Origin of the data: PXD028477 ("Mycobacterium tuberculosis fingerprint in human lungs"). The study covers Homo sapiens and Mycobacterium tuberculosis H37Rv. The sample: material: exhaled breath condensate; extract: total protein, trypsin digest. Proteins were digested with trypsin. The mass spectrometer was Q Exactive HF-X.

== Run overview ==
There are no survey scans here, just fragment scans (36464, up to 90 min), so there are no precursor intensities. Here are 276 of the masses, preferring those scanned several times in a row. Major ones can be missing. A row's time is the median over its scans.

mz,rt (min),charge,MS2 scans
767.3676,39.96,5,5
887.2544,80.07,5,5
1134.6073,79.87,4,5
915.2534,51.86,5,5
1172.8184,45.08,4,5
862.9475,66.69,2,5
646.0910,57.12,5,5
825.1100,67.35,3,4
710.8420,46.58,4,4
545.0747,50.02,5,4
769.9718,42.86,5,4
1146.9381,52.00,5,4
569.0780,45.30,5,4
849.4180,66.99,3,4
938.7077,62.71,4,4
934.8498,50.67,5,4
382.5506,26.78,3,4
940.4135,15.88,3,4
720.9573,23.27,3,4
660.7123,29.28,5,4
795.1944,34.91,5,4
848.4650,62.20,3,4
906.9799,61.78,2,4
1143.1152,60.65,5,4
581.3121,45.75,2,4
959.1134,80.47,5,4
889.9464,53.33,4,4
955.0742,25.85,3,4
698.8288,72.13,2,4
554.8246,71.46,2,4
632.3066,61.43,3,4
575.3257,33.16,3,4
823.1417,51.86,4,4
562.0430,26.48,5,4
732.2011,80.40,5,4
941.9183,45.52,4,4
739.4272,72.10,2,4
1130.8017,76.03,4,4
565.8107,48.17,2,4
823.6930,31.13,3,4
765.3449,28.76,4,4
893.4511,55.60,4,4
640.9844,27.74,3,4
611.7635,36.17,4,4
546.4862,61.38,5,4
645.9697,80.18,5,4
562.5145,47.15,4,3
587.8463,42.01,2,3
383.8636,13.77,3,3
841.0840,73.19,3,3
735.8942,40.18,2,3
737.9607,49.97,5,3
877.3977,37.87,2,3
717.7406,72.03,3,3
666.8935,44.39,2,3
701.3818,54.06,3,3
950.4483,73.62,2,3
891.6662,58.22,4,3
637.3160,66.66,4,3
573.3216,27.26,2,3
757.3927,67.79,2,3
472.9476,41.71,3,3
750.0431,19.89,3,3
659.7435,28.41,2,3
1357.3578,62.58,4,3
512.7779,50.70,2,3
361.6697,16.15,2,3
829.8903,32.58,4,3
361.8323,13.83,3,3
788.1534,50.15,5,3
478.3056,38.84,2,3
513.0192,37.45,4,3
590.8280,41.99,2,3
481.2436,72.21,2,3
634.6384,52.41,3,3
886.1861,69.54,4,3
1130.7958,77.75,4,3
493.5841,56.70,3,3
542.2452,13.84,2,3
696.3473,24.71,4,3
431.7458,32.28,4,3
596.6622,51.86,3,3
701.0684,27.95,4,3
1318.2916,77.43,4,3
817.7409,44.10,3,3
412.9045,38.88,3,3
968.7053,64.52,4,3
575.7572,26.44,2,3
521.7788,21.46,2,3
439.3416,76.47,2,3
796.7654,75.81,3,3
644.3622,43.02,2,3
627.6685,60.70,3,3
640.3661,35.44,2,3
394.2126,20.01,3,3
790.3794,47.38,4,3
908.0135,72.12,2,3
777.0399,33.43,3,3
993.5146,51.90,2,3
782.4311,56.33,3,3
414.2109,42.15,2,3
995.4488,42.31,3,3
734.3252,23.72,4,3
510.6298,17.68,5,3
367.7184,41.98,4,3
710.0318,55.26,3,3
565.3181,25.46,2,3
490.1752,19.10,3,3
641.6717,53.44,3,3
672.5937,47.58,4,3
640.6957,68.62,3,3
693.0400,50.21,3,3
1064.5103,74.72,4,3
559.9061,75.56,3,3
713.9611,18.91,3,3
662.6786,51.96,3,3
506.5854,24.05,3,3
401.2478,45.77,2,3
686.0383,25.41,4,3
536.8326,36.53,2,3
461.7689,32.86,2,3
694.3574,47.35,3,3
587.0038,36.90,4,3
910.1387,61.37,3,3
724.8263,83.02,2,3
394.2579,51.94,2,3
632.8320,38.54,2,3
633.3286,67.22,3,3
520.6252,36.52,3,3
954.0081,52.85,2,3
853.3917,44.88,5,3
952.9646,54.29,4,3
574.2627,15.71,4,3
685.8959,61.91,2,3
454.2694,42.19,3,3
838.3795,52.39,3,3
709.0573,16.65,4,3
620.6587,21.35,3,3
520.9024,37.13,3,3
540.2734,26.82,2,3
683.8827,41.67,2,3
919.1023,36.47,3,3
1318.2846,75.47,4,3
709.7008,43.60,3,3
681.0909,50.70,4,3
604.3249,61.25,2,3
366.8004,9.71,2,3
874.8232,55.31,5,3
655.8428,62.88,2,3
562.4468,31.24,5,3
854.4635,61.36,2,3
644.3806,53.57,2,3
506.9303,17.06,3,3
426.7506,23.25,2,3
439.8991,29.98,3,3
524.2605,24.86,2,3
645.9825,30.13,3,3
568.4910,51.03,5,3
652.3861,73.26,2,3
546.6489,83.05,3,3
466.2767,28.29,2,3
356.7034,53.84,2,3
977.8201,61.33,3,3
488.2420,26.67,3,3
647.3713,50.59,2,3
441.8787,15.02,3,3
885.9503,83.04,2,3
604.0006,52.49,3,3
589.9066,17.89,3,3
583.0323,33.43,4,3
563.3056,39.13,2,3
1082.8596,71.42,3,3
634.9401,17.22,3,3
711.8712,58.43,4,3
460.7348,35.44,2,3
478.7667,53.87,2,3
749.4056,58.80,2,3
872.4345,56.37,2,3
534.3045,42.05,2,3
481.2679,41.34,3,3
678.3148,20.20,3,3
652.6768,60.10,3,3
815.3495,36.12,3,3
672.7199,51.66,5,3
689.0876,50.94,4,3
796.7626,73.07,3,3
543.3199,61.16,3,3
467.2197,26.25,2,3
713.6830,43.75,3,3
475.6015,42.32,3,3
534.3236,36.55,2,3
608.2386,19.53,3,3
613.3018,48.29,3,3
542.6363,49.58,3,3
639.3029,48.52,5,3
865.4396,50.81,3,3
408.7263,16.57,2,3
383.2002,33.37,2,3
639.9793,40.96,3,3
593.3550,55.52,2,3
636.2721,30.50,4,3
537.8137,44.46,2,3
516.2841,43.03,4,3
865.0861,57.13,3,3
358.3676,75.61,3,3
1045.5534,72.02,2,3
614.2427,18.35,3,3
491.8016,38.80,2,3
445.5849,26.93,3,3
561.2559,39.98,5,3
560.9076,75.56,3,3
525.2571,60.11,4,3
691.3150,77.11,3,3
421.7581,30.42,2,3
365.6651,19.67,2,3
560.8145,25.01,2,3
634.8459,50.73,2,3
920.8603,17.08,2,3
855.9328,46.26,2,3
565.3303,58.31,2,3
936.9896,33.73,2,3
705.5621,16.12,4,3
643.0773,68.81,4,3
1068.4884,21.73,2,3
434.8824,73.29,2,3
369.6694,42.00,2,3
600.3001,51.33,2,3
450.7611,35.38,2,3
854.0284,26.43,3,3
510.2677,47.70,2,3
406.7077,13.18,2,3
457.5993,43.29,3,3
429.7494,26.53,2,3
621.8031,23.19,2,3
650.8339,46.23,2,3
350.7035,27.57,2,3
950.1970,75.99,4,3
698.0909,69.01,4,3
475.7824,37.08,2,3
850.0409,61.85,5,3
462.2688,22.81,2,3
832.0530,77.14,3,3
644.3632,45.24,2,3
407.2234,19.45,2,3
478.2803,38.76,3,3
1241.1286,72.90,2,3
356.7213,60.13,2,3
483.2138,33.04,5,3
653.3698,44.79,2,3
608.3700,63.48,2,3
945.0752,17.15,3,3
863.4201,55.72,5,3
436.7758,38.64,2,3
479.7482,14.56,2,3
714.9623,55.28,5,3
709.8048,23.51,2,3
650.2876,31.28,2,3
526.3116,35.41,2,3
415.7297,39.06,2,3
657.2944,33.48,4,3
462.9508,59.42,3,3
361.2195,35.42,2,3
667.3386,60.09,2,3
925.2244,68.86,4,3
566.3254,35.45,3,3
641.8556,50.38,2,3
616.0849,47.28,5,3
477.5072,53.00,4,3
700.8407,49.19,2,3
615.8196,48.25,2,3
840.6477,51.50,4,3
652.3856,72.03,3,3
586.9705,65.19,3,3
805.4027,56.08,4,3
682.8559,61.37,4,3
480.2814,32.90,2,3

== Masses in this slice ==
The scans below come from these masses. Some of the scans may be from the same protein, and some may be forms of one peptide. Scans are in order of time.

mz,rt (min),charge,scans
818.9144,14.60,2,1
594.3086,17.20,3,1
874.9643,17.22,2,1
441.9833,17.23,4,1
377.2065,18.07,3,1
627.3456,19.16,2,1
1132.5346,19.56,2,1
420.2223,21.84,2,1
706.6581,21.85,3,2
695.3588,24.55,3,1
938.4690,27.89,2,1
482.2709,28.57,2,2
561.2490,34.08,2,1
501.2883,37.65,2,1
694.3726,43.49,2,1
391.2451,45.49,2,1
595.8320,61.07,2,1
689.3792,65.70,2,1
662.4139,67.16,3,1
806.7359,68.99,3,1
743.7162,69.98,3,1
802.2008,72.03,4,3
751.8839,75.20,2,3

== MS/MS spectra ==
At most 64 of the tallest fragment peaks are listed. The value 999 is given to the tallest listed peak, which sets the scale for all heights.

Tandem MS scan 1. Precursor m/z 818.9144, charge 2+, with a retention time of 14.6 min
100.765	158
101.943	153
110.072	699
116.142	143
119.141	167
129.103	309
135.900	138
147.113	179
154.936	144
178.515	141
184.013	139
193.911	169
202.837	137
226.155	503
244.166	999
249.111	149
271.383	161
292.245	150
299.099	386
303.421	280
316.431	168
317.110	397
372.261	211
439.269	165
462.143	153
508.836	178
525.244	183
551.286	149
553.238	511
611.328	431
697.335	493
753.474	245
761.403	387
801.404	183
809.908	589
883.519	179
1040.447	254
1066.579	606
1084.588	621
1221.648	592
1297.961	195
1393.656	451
Peptide: DNSVHW(+15.99)ERPQKPK (prob. 75%)
From: Alpha-2-macroglobulin (A2M, P01023), if the peptide is right
Peak labels:
  244.166 y2
  110.072 imm. H
  1084.588 y8
  1066.579 y8-H2O
  1221.648 y9
  809.908 precursor-H2O^2+
  553.238 b5
  226.155 y2-H2O
  697.335 b11^2+
  1393.656 b11
  611.328 y9^2+
  317.110 b3
  761.403 y12^2+
  299.099 b3-H2O
  129.103 y1-H2O
  1040.447 b8
  753.474 y6
  372.261 y3
  525.244 a5
  147.113 y1

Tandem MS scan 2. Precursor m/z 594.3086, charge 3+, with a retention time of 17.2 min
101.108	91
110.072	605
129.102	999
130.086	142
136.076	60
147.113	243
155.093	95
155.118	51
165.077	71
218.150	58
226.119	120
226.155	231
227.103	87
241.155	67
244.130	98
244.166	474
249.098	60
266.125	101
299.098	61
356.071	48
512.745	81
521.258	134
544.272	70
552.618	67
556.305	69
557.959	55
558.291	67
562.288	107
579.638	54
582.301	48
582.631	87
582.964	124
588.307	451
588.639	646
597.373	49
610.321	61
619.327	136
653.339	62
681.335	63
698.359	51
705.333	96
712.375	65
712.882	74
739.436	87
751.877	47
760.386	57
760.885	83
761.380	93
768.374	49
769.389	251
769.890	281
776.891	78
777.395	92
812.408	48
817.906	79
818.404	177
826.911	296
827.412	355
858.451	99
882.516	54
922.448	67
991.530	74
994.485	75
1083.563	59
Peptide: KDNSVHW(+31.99)ERPQKPK (prob. 90%)
From: Alpha-2-macroglobulin (A2M, P01023)
Peak labels:
  129.102 y1-H2O
  588.639 precursor-NH3^3+
  110.072 imm. H
  244.166 y2
  588.307 precursor-H2O^3+
  827.412 y13^2+ isotope
  826.911 y13^2+
  147.113 y1
  226.155 y2-H2O
  818.404 y13-NH3^2+
  130.086 y1-NH3
  619.327 y9^2+
  226.119 b2-H2O
  244.130 b2
  705.333 b11^2+
  761.380 y12-NH3^2+ isotope
  101.108 a1
  227.103 b2-NH3
  760.885 y12-NH3^2+
  817.906 b13^2+
  712.882 y11^2+ isotope
  544.272 b5
  712.375 y11^2+
  681.335 b6
  653.339 a6
  610.321 y9-H2O^2+
  1083.563 y8-NH3
  882.516 y7
  597.373 y5

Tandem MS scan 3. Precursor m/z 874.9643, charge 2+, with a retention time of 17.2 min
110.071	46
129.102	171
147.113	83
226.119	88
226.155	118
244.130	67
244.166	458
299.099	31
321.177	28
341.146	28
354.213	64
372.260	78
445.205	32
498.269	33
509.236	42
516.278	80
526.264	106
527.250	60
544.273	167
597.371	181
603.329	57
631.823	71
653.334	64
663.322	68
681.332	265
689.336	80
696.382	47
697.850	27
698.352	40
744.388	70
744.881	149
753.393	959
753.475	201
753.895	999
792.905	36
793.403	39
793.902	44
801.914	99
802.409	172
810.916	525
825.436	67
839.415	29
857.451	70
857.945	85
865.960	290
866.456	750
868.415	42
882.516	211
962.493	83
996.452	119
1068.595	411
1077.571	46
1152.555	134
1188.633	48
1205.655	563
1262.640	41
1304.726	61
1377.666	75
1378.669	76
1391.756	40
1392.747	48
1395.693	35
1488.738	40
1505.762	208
Compared with scan 2, the neutral mass is about 31.99 Da lighter. Recurring here: scan 2's b2, b5, b6, y1, y2, y5 and y7. Shifted by that mass, divided by the ion's charge: scan 2's b11^2+ to 689.336, b13^2+ to 801.914, y9^2+ to 603.329, y11^2+ to 696.382, y13^2+ to 810.916.
Peptide: KDNSVHWERPQKPK (prob. 99%)
From: Alpha-2-macroglobulin (A2M, P01023)
Peak labels:
  866.456 precursor-NH3^2+
  1205.655 y9
  810.916 y13^2+
  244.166 y2
  1068.595 y8
  865.960 precursor-H2O^2+
  681.332 b6
  882.516 y7
  1505.762 b12
  753.475 y6
  597.371 y5
  802.409 y13-NH3^2+
  129.102 y1-H2O
  544.273 b5
  1152.555 b9
  996.452 b8
  226.155 y2-H2O
  526.264 b5-H2O
  801.914 b13^2+
  226.119 b2-H2O
  147.113 y1
  689.336 b11^2+
  516.278 a5
  372.260 y3
  1378.669 b11 isotope
  1377.666 b11
  663.322 b6-H2O
  244.130 b2
  653.334 a6
  354.213 int PQK
  1304.726 y10
  527.250 b5-NH3
  603.329 y9^2+
  1188.633 y9-NH3
  696.382 y11^2+
  110.071 imm. H
  793.902 b13-NH3^2+ isotope
  1488.738 b12-NH3
  1391.756 y11
  793.403 b13-NH3^2+
  792.905 b13-H2O^2+
  445.205 b4
  341.146 b3-NH3

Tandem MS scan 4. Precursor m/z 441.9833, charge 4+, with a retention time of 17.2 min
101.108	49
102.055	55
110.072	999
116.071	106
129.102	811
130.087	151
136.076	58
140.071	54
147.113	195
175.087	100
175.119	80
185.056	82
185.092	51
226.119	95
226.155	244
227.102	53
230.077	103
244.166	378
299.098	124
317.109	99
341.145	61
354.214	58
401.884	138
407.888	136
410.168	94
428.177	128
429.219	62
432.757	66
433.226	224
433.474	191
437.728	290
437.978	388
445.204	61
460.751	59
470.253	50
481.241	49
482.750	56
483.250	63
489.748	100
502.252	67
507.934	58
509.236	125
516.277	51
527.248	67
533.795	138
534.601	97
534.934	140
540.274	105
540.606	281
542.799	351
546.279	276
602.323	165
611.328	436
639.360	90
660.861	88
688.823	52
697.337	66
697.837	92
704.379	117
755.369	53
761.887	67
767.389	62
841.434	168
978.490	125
Against scan 3, this peptide measures about 15.99 Da heavier. Shared peaks include scan 3's b4, y1 and y2. Moved by the same mass, divided by the ion's charge: scan 3's b11^2+ to 697.337, y9^2+ to 611.328, y11^2+ to 704.379.
Peptide: KDNSVHW(+15.99)ERPQKPK (prob. 65%); or KDNSVHWERP(+15.99)QKPK (prob. 5%)
The doubt is over which residue is modified.
From: Alpha-2-macroglobulin (A2M, P01023), if the peptide is right
Peak labels for the leading candidate:
  110.072 imm. H
  129.102 y1-H2O
  611.328 y9^2+
  437.978 precursor-NH3^4+ isotope
  244.166 y2
  542.799 y8^2+
  437.728 precursor-NH3^4+
  546.279 y13^3+
  226.155 y2-H2O
  147.113 y1
  602.323 y9-H2O^2+
  130.087 y1-NH3
  533.795 y8-H2O^2+
  407.888 y9^3+
  428.177 b4-NH3
  299.098 int DNS-H2O
  704.379 y11^2+
  540.274 b13^3+
  230.077 int DN
  317.109 int DNS
  226.119 b2-H2O
  697.837 b11^2+ isotope
  660.861 y10^2+
  527.248 b5-NH3
  697.337 b11^2+
  432.757 y7-H2O^2+
  445.204 b4
  341.145 b3-NH3
  354.214 int PQK
  507.934 y12^3+
  102.055 imm. E
  227.102 b2-NH3
  688.823 b11-NH3^2+
  101.108 a1

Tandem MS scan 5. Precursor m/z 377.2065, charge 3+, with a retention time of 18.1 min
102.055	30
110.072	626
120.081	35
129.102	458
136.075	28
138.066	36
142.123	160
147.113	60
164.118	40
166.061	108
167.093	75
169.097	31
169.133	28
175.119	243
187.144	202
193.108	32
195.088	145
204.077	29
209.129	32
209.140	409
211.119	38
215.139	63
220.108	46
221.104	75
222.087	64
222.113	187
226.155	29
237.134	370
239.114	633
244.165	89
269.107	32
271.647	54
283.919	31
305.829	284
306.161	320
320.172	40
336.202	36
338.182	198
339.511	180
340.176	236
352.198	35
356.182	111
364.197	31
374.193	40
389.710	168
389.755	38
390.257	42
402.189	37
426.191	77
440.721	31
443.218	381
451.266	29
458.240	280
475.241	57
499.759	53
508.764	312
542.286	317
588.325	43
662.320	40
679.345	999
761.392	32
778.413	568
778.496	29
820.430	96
Peptide: ITHVHVHMR (prob. 99%)
From: Vitamin K-dependent protein Z (PROZ, P22891)
Peak labels:
  679.345 y5
  239.114 int TH
  110.072 imm. H
  778.413 y6
  209.140 int HV-CO
  443.218 y3
  237.134 int HV
  306.161 y2
  542.286 y4
  508.764 y8^2+
  305.829 y7^3+
  458.240 y7^2+
  175.119 y1
  340.176 y5^2+
  187.144 a2
  338.182 int THV
  222.113 y3^2+
  339.511 y8^3+
  389.710 y6^2+
  426.191 y3-NH3
  221.104 int TH-H2O
  215.139 b2
  475.241 int THVH
  271.647 y4^2+
  499.759 y8-H2O^2+
  588.325 b5
  374.193 int HVH
  662.320 y5-NH3
  320.172 int THV-H2O
  211.119 int TH-CO
  336.202 int VHV
  352.198 b3
  269.107 int HM
  761.392 y6-NH3
  451.266 b4

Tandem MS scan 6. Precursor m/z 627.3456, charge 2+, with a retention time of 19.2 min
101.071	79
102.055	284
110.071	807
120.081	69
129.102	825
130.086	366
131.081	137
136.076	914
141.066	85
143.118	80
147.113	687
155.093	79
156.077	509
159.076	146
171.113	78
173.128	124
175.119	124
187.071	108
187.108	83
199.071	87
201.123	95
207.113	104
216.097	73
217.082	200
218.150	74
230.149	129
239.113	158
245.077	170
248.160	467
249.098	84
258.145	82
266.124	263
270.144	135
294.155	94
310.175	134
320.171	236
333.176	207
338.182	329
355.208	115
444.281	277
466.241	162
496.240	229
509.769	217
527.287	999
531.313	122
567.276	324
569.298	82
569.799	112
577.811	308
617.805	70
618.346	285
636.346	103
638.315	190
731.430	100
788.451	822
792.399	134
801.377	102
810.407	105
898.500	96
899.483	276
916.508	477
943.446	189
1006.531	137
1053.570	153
Peptide: VTHQGLSSPVTK (prob. 99%)
From: Immunoglobulin kappa light chain (P0DOX7) (or a close relative)
Peak labels:
  527.287 y10^2+
  129.102 y1-H2O
  788.451 y8
  110.071 imm. H
  147.113 y1
  916.508 y9
  248.160 y2
  130.086 y1-NH3
  338.182 b3
  577.811 y11^2+
  618.346 y6
  444.281 y4
  899.483 y9-NH3
  266.124 int HQ
  320.171 b3-H2O
  466.241 b4
  239.113 int TH
  1053.570 y10
  1006.531 b10
  792.399 b8-H2O
  230.149 y2-H2O
  173.128 a2
  531.313 y5
  569.799 y11-NH3^2+ isotope
  810.407 b8
  636.346 b6
  731.430 y7
  898.500 y9-H2O
  201.123 b2
  258.145 int GLS
  569.298 y11-NH3^2+
  143.118 int GL-CO
  101.071 imm. Q
  171.113 int GL

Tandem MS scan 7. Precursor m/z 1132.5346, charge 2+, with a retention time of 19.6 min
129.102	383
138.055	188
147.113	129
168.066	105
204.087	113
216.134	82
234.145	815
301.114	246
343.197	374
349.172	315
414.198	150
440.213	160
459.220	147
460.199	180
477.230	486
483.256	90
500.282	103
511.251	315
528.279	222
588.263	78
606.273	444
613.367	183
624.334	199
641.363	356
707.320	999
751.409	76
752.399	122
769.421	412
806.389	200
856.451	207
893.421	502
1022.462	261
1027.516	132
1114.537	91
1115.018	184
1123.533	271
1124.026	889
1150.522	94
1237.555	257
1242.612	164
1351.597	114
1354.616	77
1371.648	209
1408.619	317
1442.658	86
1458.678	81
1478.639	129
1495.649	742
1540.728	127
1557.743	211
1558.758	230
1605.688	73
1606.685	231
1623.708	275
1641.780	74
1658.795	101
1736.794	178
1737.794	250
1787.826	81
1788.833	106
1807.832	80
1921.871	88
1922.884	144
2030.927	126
Peptide: KVDNALQSGNSQESVTEQDSK (prob. 99%)
From: Immunoglobulin kappa light chain (P0DOX7) (or a close relative)
Peak labels:
  707.320 y6
  1124.026 precursor-NH3^2+
  234.145 y2
  1495.649 y14
  893.421 y8
  477.230 y4
  606.273 y5
  769.421 b7
  129.102 y1-H2O
  343.197 b3
  641.363 b6
  1408.619 y13
  511.251 b5-NH3
  349.172 y3
  1623.708 y15
  1123.533 precursor-H2O^2+
  1022.462 y9
  1237.555 y11
  1737.794 y16 isotope
  301.114 int DNA
  1606.685 y15-NH3
  1558.758 b15 isotope
  528.279 b5
  1557.743 b15
  1371.648 b13
  856.451 b8
  806.389 y7
  624.334 b6-NH3
  613.367 a6
  460.199 y4-NH3
  1736.794 y16
  1242.612 b12
  440.213 b4-NH3
  414.198 int DNAL
  459.220 y4-H2O
  1922.884 y18 isotope
  1027.516 b10
  147.113 y1
  1540.728 b15-NH3
  2030.927 b19
  752.399 b7-NH3
  1351.597 y12
  1788.833 b17 isotope
  500.282 a5
  1658.795 b16
  1150.522 y10
  1921.871 y18
  216.134 y2-H2O
  1458.678 b14
  1787.826 b17
  1807.832 y17
  588.263 y5-H2O
  1354.616 b13-NH3
  751.409 b7-H2O
  1641.780 b16-NH3
  1605.688 y15-H2O

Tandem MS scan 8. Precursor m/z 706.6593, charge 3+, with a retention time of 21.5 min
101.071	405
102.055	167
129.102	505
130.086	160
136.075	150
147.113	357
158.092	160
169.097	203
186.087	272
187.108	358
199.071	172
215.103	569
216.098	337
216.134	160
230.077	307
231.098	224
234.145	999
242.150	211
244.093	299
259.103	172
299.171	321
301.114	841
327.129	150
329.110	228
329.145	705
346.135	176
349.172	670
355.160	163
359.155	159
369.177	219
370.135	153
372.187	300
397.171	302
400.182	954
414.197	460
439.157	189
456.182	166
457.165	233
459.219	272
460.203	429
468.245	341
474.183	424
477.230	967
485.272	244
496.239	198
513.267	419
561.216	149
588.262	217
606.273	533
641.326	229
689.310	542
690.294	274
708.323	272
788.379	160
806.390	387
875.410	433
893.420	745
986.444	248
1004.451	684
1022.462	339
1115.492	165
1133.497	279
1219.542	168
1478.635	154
Peptide: no reliable match

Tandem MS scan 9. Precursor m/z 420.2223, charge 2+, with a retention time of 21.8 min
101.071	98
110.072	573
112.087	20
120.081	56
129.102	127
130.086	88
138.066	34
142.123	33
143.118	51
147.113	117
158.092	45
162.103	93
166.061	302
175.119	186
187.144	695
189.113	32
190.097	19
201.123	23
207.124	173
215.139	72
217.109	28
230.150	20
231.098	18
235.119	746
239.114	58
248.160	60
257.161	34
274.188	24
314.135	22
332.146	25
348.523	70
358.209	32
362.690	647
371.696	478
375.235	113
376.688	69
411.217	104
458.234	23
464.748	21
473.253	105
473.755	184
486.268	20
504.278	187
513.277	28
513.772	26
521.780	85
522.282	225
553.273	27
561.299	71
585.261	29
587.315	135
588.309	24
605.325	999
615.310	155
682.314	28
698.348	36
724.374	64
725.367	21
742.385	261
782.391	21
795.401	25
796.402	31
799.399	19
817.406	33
Peptide: PHTETVR (prob. 99%)
From: Alpha-2-macroglobulin (A2M, P01023)
Peak labels:
  605.325 y5
  235.119 b2
  362.690 y6-H2O^2+
  110.072 imm. H
  371.696 y6^2+
  742.385 y6
  504.278 y4
  175.119 y1
  207.124 a2
  587.315 y5-H2O
  375.235 y3
  411.217 precursor-H2O^2+
  724.374 y6-H2O
  239.114 int HT
  158.092 y1-NH3
  257.161 y2-NH3
  358.209 y3-NH3
  217.109 b2-H2O
  332.146 int TET
  274.188 y2
  201.123 int TV
  314.135 int TET-H2O
  112.087 imm. R-NH3
  486.268 y4-H2O
  231.098 int TE

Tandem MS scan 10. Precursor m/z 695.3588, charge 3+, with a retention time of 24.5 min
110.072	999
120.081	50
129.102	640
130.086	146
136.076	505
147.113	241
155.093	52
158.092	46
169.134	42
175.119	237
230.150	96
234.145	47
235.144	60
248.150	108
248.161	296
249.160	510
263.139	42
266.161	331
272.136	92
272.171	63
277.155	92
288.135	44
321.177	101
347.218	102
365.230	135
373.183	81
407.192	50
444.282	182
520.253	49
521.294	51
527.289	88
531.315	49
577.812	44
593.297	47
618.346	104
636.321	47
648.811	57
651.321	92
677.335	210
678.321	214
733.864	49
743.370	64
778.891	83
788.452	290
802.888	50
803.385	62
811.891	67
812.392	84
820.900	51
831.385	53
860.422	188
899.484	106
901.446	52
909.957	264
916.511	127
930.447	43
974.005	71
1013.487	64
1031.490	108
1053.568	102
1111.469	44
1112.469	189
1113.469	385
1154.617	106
Compared with scan 6, this peptide measures about 830.38 Da heavier. Shared peaks include that scan's y4, y5, y6, y8, y9, y10, y10^2+ and y11^2+. Shifted by that mass: that scan's b2 to 1031.490 (b9 here).
Peptide: HKVYACEVTHQGLSSPVTK (prob. 99%)
From: Immunoglobulin kappa light chain (P0DOX7) (or a close relative)
Peak labels:
  110.072 imm. H
  129.102 y1-H2O
  136.076 imm. Y
  266.161 b2
  248.161 y2
  788.452 y8
  909.957 y17^2+
  147.113 y1
  860.422 y16^2+
  444.282 y4
  130.086 y1-NH3
  365.230 b3
  916.511 y9
  248.150 b2-H2O
  1031.490 b9
  899.484 y9-NH3
  1154.617 y11
  618.346 y6
  347.218 b3-H2O
  1053.568 y10
  230.150 y2-H2O
  527.289 y10^2+
  812.392 b15-H2O^2+ isotope
  778.891 y15^2+
  974.005 y18^2+
  811.891 b15-H2O^2+
  743.370 y14^2+
  1013.487 b9-H2O
  803.385 a7
  235.144 int VY-CO
  648.811 b11^2+
  831.385 b7
  901.446 y17-NH3^2+
  820.900 b15^2+
  407.192 b7-H2O^2+
  531.315 y5
  733.864 b13^2+
  577.812 y11^2+
  930.447 b8
  263.139 int VY

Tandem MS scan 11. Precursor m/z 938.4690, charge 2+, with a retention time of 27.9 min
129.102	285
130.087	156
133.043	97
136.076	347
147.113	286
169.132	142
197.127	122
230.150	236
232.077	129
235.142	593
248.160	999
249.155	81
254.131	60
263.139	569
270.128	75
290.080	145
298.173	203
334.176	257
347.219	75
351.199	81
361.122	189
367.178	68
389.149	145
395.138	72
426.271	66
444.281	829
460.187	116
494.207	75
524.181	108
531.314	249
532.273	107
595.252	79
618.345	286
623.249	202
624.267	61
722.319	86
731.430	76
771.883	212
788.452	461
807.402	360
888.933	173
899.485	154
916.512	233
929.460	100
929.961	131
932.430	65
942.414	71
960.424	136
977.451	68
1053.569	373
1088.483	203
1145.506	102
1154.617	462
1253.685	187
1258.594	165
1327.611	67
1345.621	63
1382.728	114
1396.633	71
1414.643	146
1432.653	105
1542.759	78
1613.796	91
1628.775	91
Against scan 10, the neutral mass is about 208.13 Da lighter. The peaks in common include that scan's y2, y4, y5, y6, y8, y9, y10 and y11. Shifted by that mass: that scan's b7 to 623.249 (b5 here), b8 to 722.319 (b6 here).
Peptide: VYAC(+57.02)EVTHQGLSSPVTK (prob. 99%)
From: Immunoglobulin kappa light chain (P0DOX7) (or a close relative)
Peak labels:
  248.160 y2
  444.281 y4
  235.142 a2
  263.139 b2
  1154.617 y11
  788.452 y8
  1053.569 y10
  807.402 y15^2+
  136.076 imm. Y
  147.113 y1
  618.345 y6
  129.102 y1-H2O
  334.176 b3
  531.314 y5
  230.150 y2-H2O
  916.512 y9
  771.883 y14^2+
  1088.483 b9
  623.249 b5
  1253.685 y12
  888.933 y16^2+
  1258.594 b11
  130.087 y1-NH3
  899.485 y9-NH3
  1414.643 b13-H2O
  290.080 int C(+57.02)E
  389.149 int C(+57.02)EV
  169.132 int PV-CO
  960.424 b8
  929.961 precursor-NH3^2+
  232.077 int AC(+57.02)
  197.127 int PV
  460.187 int AC(+57.02)EV
  1382.728 y13
  524.181 int YAC(+57.02)E
  1432.653 b13
  1145.506 b10
  929.460 precursor-H2O^2+
  133.043 imm. C(cam)
  1628.775 b15
  1613.796 y15
  722.319 b6
  595.252 a5
  1542.759 y14
  731.430 y7
  494.207 b4
  395.138 int YAC(+57.02)
  942.414 b8-H2O
  1327.611 b12-H2O
  426.271 y4-H2O
  932.430 a8
  1345.621 b12

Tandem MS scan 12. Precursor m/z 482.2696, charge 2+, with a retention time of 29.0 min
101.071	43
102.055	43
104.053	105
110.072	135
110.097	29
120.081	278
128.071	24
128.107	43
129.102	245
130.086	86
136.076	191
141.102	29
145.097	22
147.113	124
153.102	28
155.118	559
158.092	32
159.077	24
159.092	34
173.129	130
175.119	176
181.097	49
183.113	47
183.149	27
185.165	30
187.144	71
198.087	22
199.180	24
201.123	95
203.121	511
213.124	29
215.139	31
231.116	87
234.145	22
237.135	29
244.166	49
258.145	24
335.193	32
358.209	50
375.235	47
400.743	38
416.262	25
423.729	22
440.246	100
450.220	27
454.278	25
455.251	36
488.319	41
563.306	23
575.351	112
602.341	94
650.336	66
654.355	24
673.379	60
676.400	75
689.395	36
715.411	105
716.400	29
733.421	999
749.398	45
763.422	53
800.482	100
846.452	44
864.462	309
Peptide: VMGTSLTVR (prob. 99%)
From: Alpha-2-macroglobulin (A2M, P01023)
Peak labels:
  733.421 y7
  203.121 a2
  864.462 y8
  175.119 y1
  173.129 int SL-CO
  575.351 y5
  715.411 y7-H2O
  104.053 imm. M
  201.123 int SL
  231.116 b2
  676.400 y6
  187.144 int LT-CO
  358.209 y3-NH3
  183.113 int SL-H2O
  375.235 y3
  846.452 y8-H2O
  488.319 y4
  158.092 y1-NH3
  215.139 int LT
  716.400 y7-NH3
  159.077 int GT
  423.729 y8-H2O^2+

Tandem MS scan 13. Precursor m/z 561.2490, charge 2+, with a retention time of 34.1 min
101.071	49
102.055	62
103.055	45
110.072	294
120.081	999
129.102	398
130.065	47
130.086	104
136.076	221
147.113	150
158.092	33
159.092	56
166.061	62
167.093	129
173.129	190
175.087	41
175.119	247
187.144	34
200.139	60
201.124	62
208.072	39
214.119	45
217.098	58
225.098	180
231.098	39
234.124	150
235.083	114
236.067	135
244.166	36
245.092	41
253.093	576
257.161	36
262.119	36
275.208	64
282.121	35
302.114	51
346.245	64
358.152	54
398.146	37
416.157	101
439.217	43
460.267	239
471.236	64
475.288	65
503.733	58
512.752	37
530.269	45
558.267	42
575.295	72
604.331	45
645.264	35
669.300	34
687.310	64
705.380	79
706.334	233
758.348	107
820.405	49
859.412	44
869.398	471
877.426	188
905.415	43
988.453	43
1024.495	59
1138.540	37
Peptide: DHYMDWVR (prob. 99%)
From: Immunoglobulin heavy variable 3-72 (IGHV3-72, A0A0B4J1Y9)
Peak labels:
  253.093 b2
  869.398 y6
  110.072 imm. H
  175.119 y1
  460.267 y3
  706.334 y5
  136.076 imm. Y
  225.098 a2
  235.083 b2-H2O
  416.157 b3
  575.295 y4
  503.733 y7^2+
  159.092 imm. W
  302.114 int DW
  988.453 y7-H2O
  558.267 y4-NH3
  398.146 b3-H2O
  257.161 y2-NH3
  158.092 y1-NH3

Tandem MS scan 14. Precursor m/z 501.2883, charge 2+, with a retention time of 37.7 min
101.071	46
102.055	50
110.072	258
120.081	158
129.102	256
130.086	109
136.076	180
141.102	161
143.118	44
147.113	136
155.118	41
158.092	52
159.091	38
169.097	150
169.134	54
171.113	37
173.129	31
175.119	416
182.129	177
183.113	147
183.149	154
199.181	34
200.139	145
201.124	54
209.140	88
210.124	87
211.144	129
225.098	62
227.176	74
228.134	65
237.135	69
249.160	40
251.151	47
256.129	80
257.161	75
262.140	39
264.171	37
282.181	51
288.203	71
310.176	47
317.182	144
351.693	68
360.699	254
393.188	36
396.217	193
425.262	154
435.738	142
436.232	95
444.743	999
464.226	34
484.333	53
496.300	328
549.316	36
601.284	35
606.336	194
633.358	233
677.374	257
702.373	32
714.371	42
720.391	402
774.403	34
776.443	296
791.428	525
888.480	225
Peptide: LPASHAHLR (prob. 99%)
From: Alpha-2-macroglobulin (A2M, P01023)
Peak labels:
  444.743 y8^2+
  791.428 y7
  175.119 y1
  720.391 y6
  496.300 y4
  110.072 imm. H
  360.699 y6^2+
  633.358 y5
  888.480 y8
  396.217 y7^2+
  141.102 int PA-CO
  183.149 a2
  425.262 y3
  169.097 int PA
  317.182 y5^2+
  435.738 y8-H2O^2+
  211.144 b2
  436.232 y8-NH3^2+
  256.129 int PAS
  288.203 y2
  351.693 y6-H2O^2+
  225.098 int SH
  158.092 y1-NH3
  282.181 b3
  251.151 int HL
  714.371 b7
  264.171 b3-H2O
  393.188 int PASH
  601.284 int PASHAH
  464.226 int PASHA
  774.403 y7-NH3
  702.373 y6-H2O

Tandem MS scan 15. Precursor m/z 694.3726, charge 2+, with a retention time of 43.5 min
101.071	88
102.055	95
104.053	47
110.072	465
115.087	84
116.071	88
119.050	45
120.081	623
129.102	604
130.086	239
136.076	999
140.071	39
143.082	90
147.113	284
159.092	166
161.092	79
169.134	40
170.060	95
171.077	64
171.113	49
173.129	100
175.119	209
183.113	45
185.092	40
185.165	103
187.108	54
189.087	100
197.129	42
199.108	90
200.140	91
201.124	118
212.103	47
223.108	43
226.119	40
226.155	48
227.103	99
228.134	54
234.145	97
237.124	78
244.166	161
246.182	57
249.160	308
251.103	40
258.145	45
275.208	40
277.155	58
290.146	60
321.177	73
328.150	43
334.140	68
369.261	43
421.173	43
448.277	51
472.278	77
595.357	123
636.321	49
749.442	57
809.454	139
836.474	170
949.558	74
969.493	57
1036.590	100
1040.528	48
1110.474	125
Peptide: STYSLSSTLTLSK (prob. 99%)
From: Immunoglobulin kappa light chain (P0DOX7) (or a close relative)
Peak labels:
  136.076 imm. Y
  129.102 y1-H2O
  147.113 y1
  130.086 y1-NH3
  836.474 y8
  189.087 b2
  1036.590 y10
  234.145 y2
  161.092 a2
  949.558 y9
  334.140 b3-H2O
  171.077 b2-H2O
  749.442 y7
  448.277 y4
  421.173 b4-H2O

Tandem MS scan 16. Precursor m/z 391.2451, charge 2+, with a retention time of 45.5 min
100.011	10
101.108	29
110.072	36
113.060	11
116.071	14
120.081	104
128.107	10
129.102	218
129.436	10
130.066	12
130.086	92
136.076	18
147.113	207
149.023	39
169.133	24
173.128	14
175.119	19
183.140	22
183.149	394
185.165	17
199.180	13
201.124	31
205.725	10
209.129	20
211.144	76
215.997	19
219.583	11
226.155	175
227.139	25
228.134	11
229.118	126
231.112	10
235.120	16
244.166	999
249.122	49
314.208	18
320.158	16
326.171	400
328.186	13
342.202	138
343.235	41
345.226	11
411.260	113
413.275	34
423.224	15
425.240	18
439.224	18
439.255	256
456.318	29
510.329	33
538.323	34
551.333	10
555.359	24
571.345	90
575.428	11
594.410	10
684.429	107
Peptide: DIPVLPK (prob. 45%)
From: Mucin-like protein 1 (MUCL1, Q96DR8), if the peptide is right
Peak labels:
  244.166 y2
  326.171 b3
  183.149 int IP-CO
  129.102 y1-H2O
  147.113 y1
  226.155 y2-H2O
  229.118 b2
  130.086 y1-NH3
  211.144 int IP
  538.323 b5
  510.329 a5
  201.124 a2
  101.108 imm. K
  456.318 y4
  227.139 y2-NH3
  425.240 b4

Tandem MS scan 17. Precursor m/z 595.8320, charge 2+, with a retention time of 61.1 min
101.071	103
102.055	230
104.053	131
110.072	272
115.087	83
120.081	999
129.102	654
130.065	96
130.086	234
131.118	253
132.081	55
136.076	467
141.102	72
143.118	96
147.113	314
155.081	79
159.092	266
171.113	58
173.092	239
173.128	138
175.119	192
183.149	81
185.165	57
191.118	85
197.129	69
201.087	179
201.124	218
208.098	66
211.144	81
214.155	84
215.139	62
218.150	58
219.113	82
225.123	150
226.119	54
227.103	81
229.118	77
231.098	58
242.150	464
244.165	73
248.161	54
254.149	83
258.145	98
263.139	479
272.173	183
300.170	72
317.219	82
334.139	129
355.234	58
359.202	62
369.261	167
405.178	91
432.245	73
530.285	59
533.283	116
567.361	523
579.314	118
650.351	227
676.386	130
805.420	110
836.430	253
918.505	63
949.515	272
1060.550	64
Peptide: IQLWAFDAVK (prob. 98%)
From: Protein AMBP (AMBP, P02760)
Peak labels:
  120.081 imm. F
  129.102 y1-H2O
  242.150 b2
  147.113 y1
  949.515 y8
  159.092 imm. W
  836.430 y7
  130.086 y1-NH3
  650.351 y6
  225.123 b2-NH3
  334.139 int AFD
  579.314 y5
  101.071 imm. Q
  405.178 int AFDA
  214.155 a2
  317.219 y3
  432.245 y4
  1060.550 y9-NH3
  530.285 y9-H2O^2+
  355.234 b3

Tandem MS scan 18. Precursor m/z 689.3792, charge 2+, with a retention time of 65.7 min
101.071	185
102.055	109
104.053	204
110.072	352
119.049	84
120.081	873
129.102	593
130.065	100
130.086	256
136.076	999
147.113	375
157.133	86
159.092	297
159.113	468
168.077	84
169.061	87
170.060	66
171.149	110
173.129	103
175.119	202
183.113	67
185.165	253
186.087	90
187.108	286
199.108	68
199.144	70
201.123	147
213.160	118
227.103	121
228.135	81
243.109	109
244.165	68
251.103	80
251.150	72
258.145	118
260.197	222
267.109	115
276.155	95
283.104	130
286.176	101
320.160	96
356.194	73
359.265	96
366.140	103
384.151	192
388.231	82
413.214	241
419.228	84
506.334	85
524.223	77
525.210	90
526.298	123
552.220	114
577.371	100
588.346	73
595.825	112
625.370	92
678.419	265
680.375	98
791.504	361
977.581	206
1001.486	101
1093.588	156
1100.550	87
Peptide: QGNTWLTAFVLK (prob. 99%)
From: Alpha-2-macroglobulin (A2M, P01023) (or a close relative)
Peak labels:
  120.081 imm. F
  129.102 y1-H2O
  147.113 y1
  791.504 y7
  159.092 imm. W
  678.419 y6
  130.086 y1-NH3
  260.197 y2
  977.581 y8
  384.151 b4-NH3
  101.071 a1
  283.104 b3-NH3
  1001.486 b9-H2O
  286.176 int LTA
  577.371 y5
  680.375 precursor-H2O^2+
  320.160 int TAF
  359.265 y3
  186.087 b2
  1100.550 b10-H2O
  169.061 b2-NH3
  506.334 y4
  168.077 b2-H2O
  419.228 int TAFV

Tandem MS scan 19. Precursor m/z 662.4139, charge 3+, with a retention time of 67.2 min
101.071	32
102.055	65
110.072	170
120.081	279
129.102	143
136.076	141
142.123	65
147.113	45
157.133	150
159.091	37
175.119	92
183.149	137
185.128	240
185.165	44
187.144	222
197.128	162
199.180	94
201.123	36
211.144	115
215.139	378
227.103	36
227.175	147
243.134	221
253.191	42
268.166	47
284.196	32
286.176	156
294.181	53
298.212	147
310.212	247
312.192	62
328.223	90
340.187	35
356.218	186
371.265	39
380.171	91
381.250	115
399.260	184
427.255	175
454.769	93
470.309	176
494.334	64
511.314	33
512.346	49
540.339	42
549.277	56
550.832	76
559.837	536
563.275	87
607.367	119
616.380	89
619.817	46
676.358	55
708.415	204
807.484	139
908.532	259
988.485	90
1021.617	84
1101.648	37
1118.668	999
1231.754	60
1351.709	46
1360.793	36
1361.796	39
Peptide: ITIALLEIPLTVTHPVVR (prob. 99%)
From: Alpha-2-macroglobulin (A2M, P01023)
Peak labels:
  1118.668 y10
  559.837 y10^2+
  215.139 b2
  908.532 y8
  310.212 b3-H2O
  185.128 int IA
  187.144 a2
  243.134 int LE
  708.415 y6
  356.218 int LLE
  399.260 b4
  470.309 y4
  427.255 int ALLE
  110.072 imm. H
  197.128 b2-H2O
  286.176 int TIA
  157.133 int IA-CO
  227.175 int LL
  298.212 int IAL
  807.484 y7
  183.149 int IP-CO
  607.367 y5
  381.250 b4-H2O
  211.144 int IP
  199.180 int LL-CO
  454.769 y8^2+
  175.119 y1
  328.223 b3
  616.380 y11^2+
  1021.617 y9
  550.832 y10-H2O^2+
  102.055 imm. E
  494.334 b5-H2O
  312.192 int PLT
  1231.754 y11
  294.181 int PLT-H2O
  512.346 b5
  268.166 int TIA-H2O
  371.265 a4
  1361.796 y12 isotope
  1101.648 y10-NH3
  1360.793 y12
  201.123 int TV
  340.187 int EIP
  511.314 y9^2+

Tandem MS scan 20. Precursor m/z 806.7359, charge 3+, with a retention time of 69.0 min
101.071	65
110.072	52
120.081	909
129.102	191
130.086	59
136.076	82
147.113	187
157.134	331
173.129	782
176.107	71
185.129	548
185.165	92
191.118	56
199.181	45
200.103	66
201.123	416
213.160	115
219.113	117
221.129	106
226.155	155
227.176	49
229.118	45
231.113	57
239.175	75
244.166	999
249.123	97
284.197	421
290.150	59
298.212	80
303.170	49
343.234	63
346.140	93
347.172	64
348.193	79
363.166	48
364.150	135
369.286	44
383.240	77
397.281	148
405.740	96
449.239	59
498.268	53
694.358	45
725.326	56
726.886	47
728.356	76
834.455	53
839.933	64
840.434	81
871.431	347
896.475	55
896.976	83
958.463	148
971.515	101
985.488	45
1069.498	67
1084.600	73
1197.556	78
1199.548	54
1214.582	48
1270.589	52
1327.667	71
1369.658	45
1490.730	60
Peptide: SLFTDLEAENDVLHCVAFAVPK (prob. 90%)
From: Alpha-2-macroglobulin (A2M, P01023)
Peak labels:
  244.166 y2
  120.081 imm. F
  173.129 a2
  201.123 b2
  871.431 y16^2+
  129.102 y1-H2O
  147.113 y1
  226.155 y2-H2O
  364.150 int FTD
  219.113 int AF
  213.160 int VL
  221.129 int FT-CO
  971.515 y9
  249.123 int FT
  346.140 int FTD-H2O
  185.165 int VL-CO
  348.193 b3
  1084.600 y10
  343.234 y3
  130.086 y1-NH3
  290.150 int AFA
  449.239 b4
  231.113 int FT-H2O
  191.118 int AF-CO
  834.455 y8
  110.072 imm. H
  985.488 y18^2+
  229.118 int DL

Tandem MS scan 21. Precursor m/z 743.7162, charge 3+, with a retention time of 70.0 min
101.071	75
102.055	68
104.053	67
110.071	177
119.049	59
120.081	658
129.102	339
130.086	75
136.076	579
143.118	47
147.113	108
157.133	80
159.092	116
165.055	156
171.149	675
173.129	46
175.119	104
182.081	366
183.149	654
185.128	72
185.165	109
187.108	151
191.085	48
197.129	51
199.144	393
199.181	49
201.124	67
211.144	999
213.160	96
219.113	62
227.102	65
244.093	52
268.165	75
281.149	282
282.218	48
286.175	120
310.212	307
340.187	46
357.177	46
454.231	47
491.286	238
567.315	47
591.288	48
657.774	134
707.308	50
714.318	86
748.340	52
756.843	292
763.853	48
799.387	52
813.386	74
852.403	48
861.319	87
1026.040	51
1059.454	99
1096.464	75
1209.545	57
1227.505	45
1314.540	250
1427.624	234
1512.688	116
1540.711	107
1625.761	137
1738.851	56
Peptide: VVSMDENFHPLNELIPLVY (prob. 90%)
From: Alpha-2-macroglobulin (A2M, P01023)
Peak labels:
  211.144 int PL
  171.149 a2
  120.081 imm. F
  183.149 int PL-CO
  136.076 imm. Y
  199.144 b2
  182.081 y1
  310.212 int PLV
  756.843 b13^2+
  281.149 y2
  491.286 y4
  110.071 imm. H
  187.108 int VS
  1625.761 b14
  286.175 b3
  1512.688 b13
  185.165 int LV-CO
  1059.454 b9
  213.160 int LV
  268.165 b3-H2O
  813.386 b14^2+
  102.055 imm. E
  104.053 imm. M
  1738.851 b15
  244.093 int EN
  567.315 int PLNEL
  454.231 int PLNE
  357.177 int LNE

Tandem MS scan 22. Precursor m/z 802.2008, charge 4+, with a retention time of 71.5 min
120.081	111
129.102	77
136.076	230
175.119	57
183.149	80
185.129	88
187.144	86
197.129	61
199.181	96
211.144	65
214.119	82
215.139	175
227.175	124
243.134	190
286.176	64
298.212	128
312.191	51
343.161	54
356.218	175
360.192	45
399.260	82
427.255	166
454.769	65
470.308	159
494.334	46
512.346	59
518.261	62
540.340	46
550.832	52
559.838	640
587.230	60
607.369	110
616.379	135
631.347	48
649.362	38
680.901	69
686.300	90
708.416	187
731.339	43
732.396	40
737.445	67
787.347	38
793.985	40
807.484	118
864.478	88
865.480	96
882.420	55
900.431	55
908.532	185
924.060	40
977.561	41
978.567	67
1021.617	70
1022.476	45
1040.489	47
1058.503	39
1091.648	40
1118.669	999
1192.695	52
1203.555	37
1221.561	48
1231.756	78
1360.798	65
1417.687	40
Relative to scan 19, this peptide measures about 1220.55 Da heavier. Recurring here: that scan's y8, y8^2+, y9, y10, y10^2+, y11, y11^2+ and y12.
Peptide: GGVEDEVTLSAYITIALLEIPLTVTHPVVR (prob. 99%)
From: Alpha-2-macroglobulin (A2M, P01023)
Peak labels:
  1118.669 y10
  559.838 y10^2+
  136.076 imm. Y
  243.134 int LE
  708.416 y6
  908.532 y8
  215.139 int TL
  356.218 int LLE
  427.255 int ALLE
  470.308 y4
  616.379 y11^2+
  807.484 y7
  607.369 y5
  686.300 b7
  185.129 int IA
  187.144 int TL-CO
  214.119 b3
  399.260 int ITIA
  183.149 int IP-CO
  1231.756 y11
  1021.617 y9
  680.901 y12^2+
  737.445 y13^2+
  211.144 int IP
  1360.798 y12
  454.769 y8^2+
  286.176 int TIA
  197.129 int PV
  587.230 b6
  175.119 y1
  900.431 b9
  882.420 b9-H2O
  343.161 b4
  550.832 y10-H2O^2+
  312.191 int PLT
  1221.561 b12
  1040.489 b11-H2O
  793.985 y14^2+
  1417.687 b14-H2O
  1058.503 b11
  787.347 b8
  1203.555 b12-H2O
Probably co-isolated: LIALTLLGMGLALFR, charge 2, m/z 801.50; its peaks: b2 227.175, b3 298.212, b5 512.346, y8 864.478, y9 977.561

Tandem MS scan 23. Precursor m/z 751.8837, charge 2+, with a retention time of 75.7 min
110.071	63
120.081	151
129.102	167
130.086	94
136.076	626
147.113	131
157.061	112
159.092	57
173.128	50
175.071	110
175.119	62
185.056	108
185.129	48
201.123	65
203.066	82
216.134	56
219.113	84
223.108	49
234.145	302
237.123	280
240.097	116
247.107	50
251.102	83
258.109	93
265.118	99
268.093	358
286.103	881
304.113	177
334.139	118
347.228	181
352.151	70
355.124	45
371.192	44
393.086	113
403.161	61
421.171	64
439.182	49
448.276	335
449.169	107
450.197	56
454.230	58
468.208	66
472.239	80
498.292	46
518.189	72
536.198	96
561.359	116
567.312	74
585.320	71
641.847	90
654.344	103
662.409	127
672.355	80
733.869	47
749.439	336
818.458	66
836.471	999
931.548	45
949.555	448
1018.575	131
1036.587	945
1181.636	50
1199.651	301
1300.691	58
Compared with scan 15, the neutral mass is about 115.02 Da heavier. Shared peaks include that scan's y1, y2, y4, y7, y8, y9 and y10. Shifted by that mass: scan 15's b2 to 304.113 (b3 here).
Peptide: DSTYSLSSTLTLSK (prob. 99%)
From: Immunoglobulin kappa light chain (P0DOX7) (or a close relative)
Peak labels:
  836.471 y8
  1036.587 y10
  286.103 b3-H2O
  136.076 imm. Y
  949.555 y9
  749.439 y7
  448.276 y4
  234.145 y2
  1199.651 y11
  237.123 int TY-CO
  347.228 y3
  304.113 b3
  129.102 y1-H2O
  147.113 y1
  1018.575 y10-H2O
  662.409 y6
  334.139 int STY-H2O
  561.359 y5
  175.071 a2
  185.056 b2-H2O
  449.169 b4-H2O
  265.118 int TY
  536.198 b5-H2O
  130.086 y1-NH3
  641.847 y12-H2O^2+
  251.102 int YS
  203.066 b2
  352.151 int STY
  818.458 y8-H2O
  201.123 int SL
  1300.691 y12
  216.134 y2-H2O
  247.107 int TY-H2O
  1181.636 y11-H2O
  173.128 int SL-CO
  439.182 int STYS
  223.108 int YS-CO
  931.548 y9-H2O

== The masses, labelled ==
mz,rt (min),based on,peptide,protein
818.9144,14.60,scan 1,DNSVHW(+15.99)ERPQKPK (uncertain),"A2M, if the peptide is right"
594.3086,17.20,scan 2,KDNSVHW(+31.99)ERPQKPK,A2M
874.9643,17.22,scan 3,KDNSVHWERPQKPK,A2M
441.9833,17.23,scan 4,KDNSVHW(+15.99)ERPQKPK (uncertain),"A2M, if the peptide is right"
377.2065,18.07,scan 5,ITHVHVHMR,PROZ
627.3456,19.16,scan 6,VTHQGLSSPVTK,Immunoglobulin kappa light chain (P0DOX7) (or a close relative)
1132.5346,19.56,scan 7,KVDNALQSGNSQESVTEQDSK,Immunoglobulin kappa light chain (P0DOX7) (or a close relative)
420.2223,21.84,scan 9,PHTETVR,A2M
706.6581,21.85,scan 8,unassigned,-
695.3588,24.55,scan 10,HKVYACEVTHQGLSSPVTK,Immunoglobulin kappa light chain (P0DOX7) (or a close relative)
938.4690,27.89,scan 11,VYAC(+57.02)EVTHQGLSSPVTK,Immunoglobulin kappa light chain (P0DOX7) (or a close relative)
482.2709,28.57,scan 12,VMGTSLTVR,A2M
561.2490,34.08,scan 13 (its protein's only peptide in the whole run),DHYMDWVR,IGHV3-72 (rests on one peptide)
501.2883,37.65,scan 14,LPASHAHLR,A2M
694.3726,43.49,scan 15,STYSLSSTLTLSK,Immunoglobulin kappa light chain (P0DOX7) (or a close relative)
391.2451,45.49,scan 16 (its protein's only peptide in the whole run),DIPVLPK (only a guess),"MUCL1, if the peptide is right (rests on one peptide)"
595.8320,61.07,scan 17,IQLWAFDAVK,AMBP
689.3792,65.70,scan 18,QGNTWLTAFVLK,A2M (or a close relative)
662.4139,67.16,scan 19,ITIALLEIPLTVTHPVVR,A2M
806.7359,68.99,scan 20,SLFTDLEAENDVLHCVAFAVPK,A2M
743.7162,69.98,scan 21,VVSMDENFHPLNELIPLVY,A2M
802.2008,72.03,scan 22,GGVEDEVTLSAYITIALLEIPLTVTHPVVR,A2M
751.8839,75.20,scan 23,DSTYSLSSTLTLSK,Immunoglobulin kappa light chain (P0DOX7) (or a close relative)

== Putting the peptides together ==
- Scans 2, 3, 9, 12, 14, 18, 19, 20, 21 and 22: 9 peptides of Alpha-2-macroglobulin (A2M, P01023). These scans cover residues 72-93, 148-166, 414-422, 578-586, 726-732, 1036-1047, 1093-1122 and 1177-1190 of its 1474 residues. 1 of the peptides could also come from a close relative. Scans 1 and 4 may belong here too.
- Scans 6, 7, 10, 11, 15 and 23: 6 peptides of Immunoglobulin kappa light chain (P0DOX7). These scans cover residues 149-183 and 189-207 of its 214 residues. Each could also come from a close relative.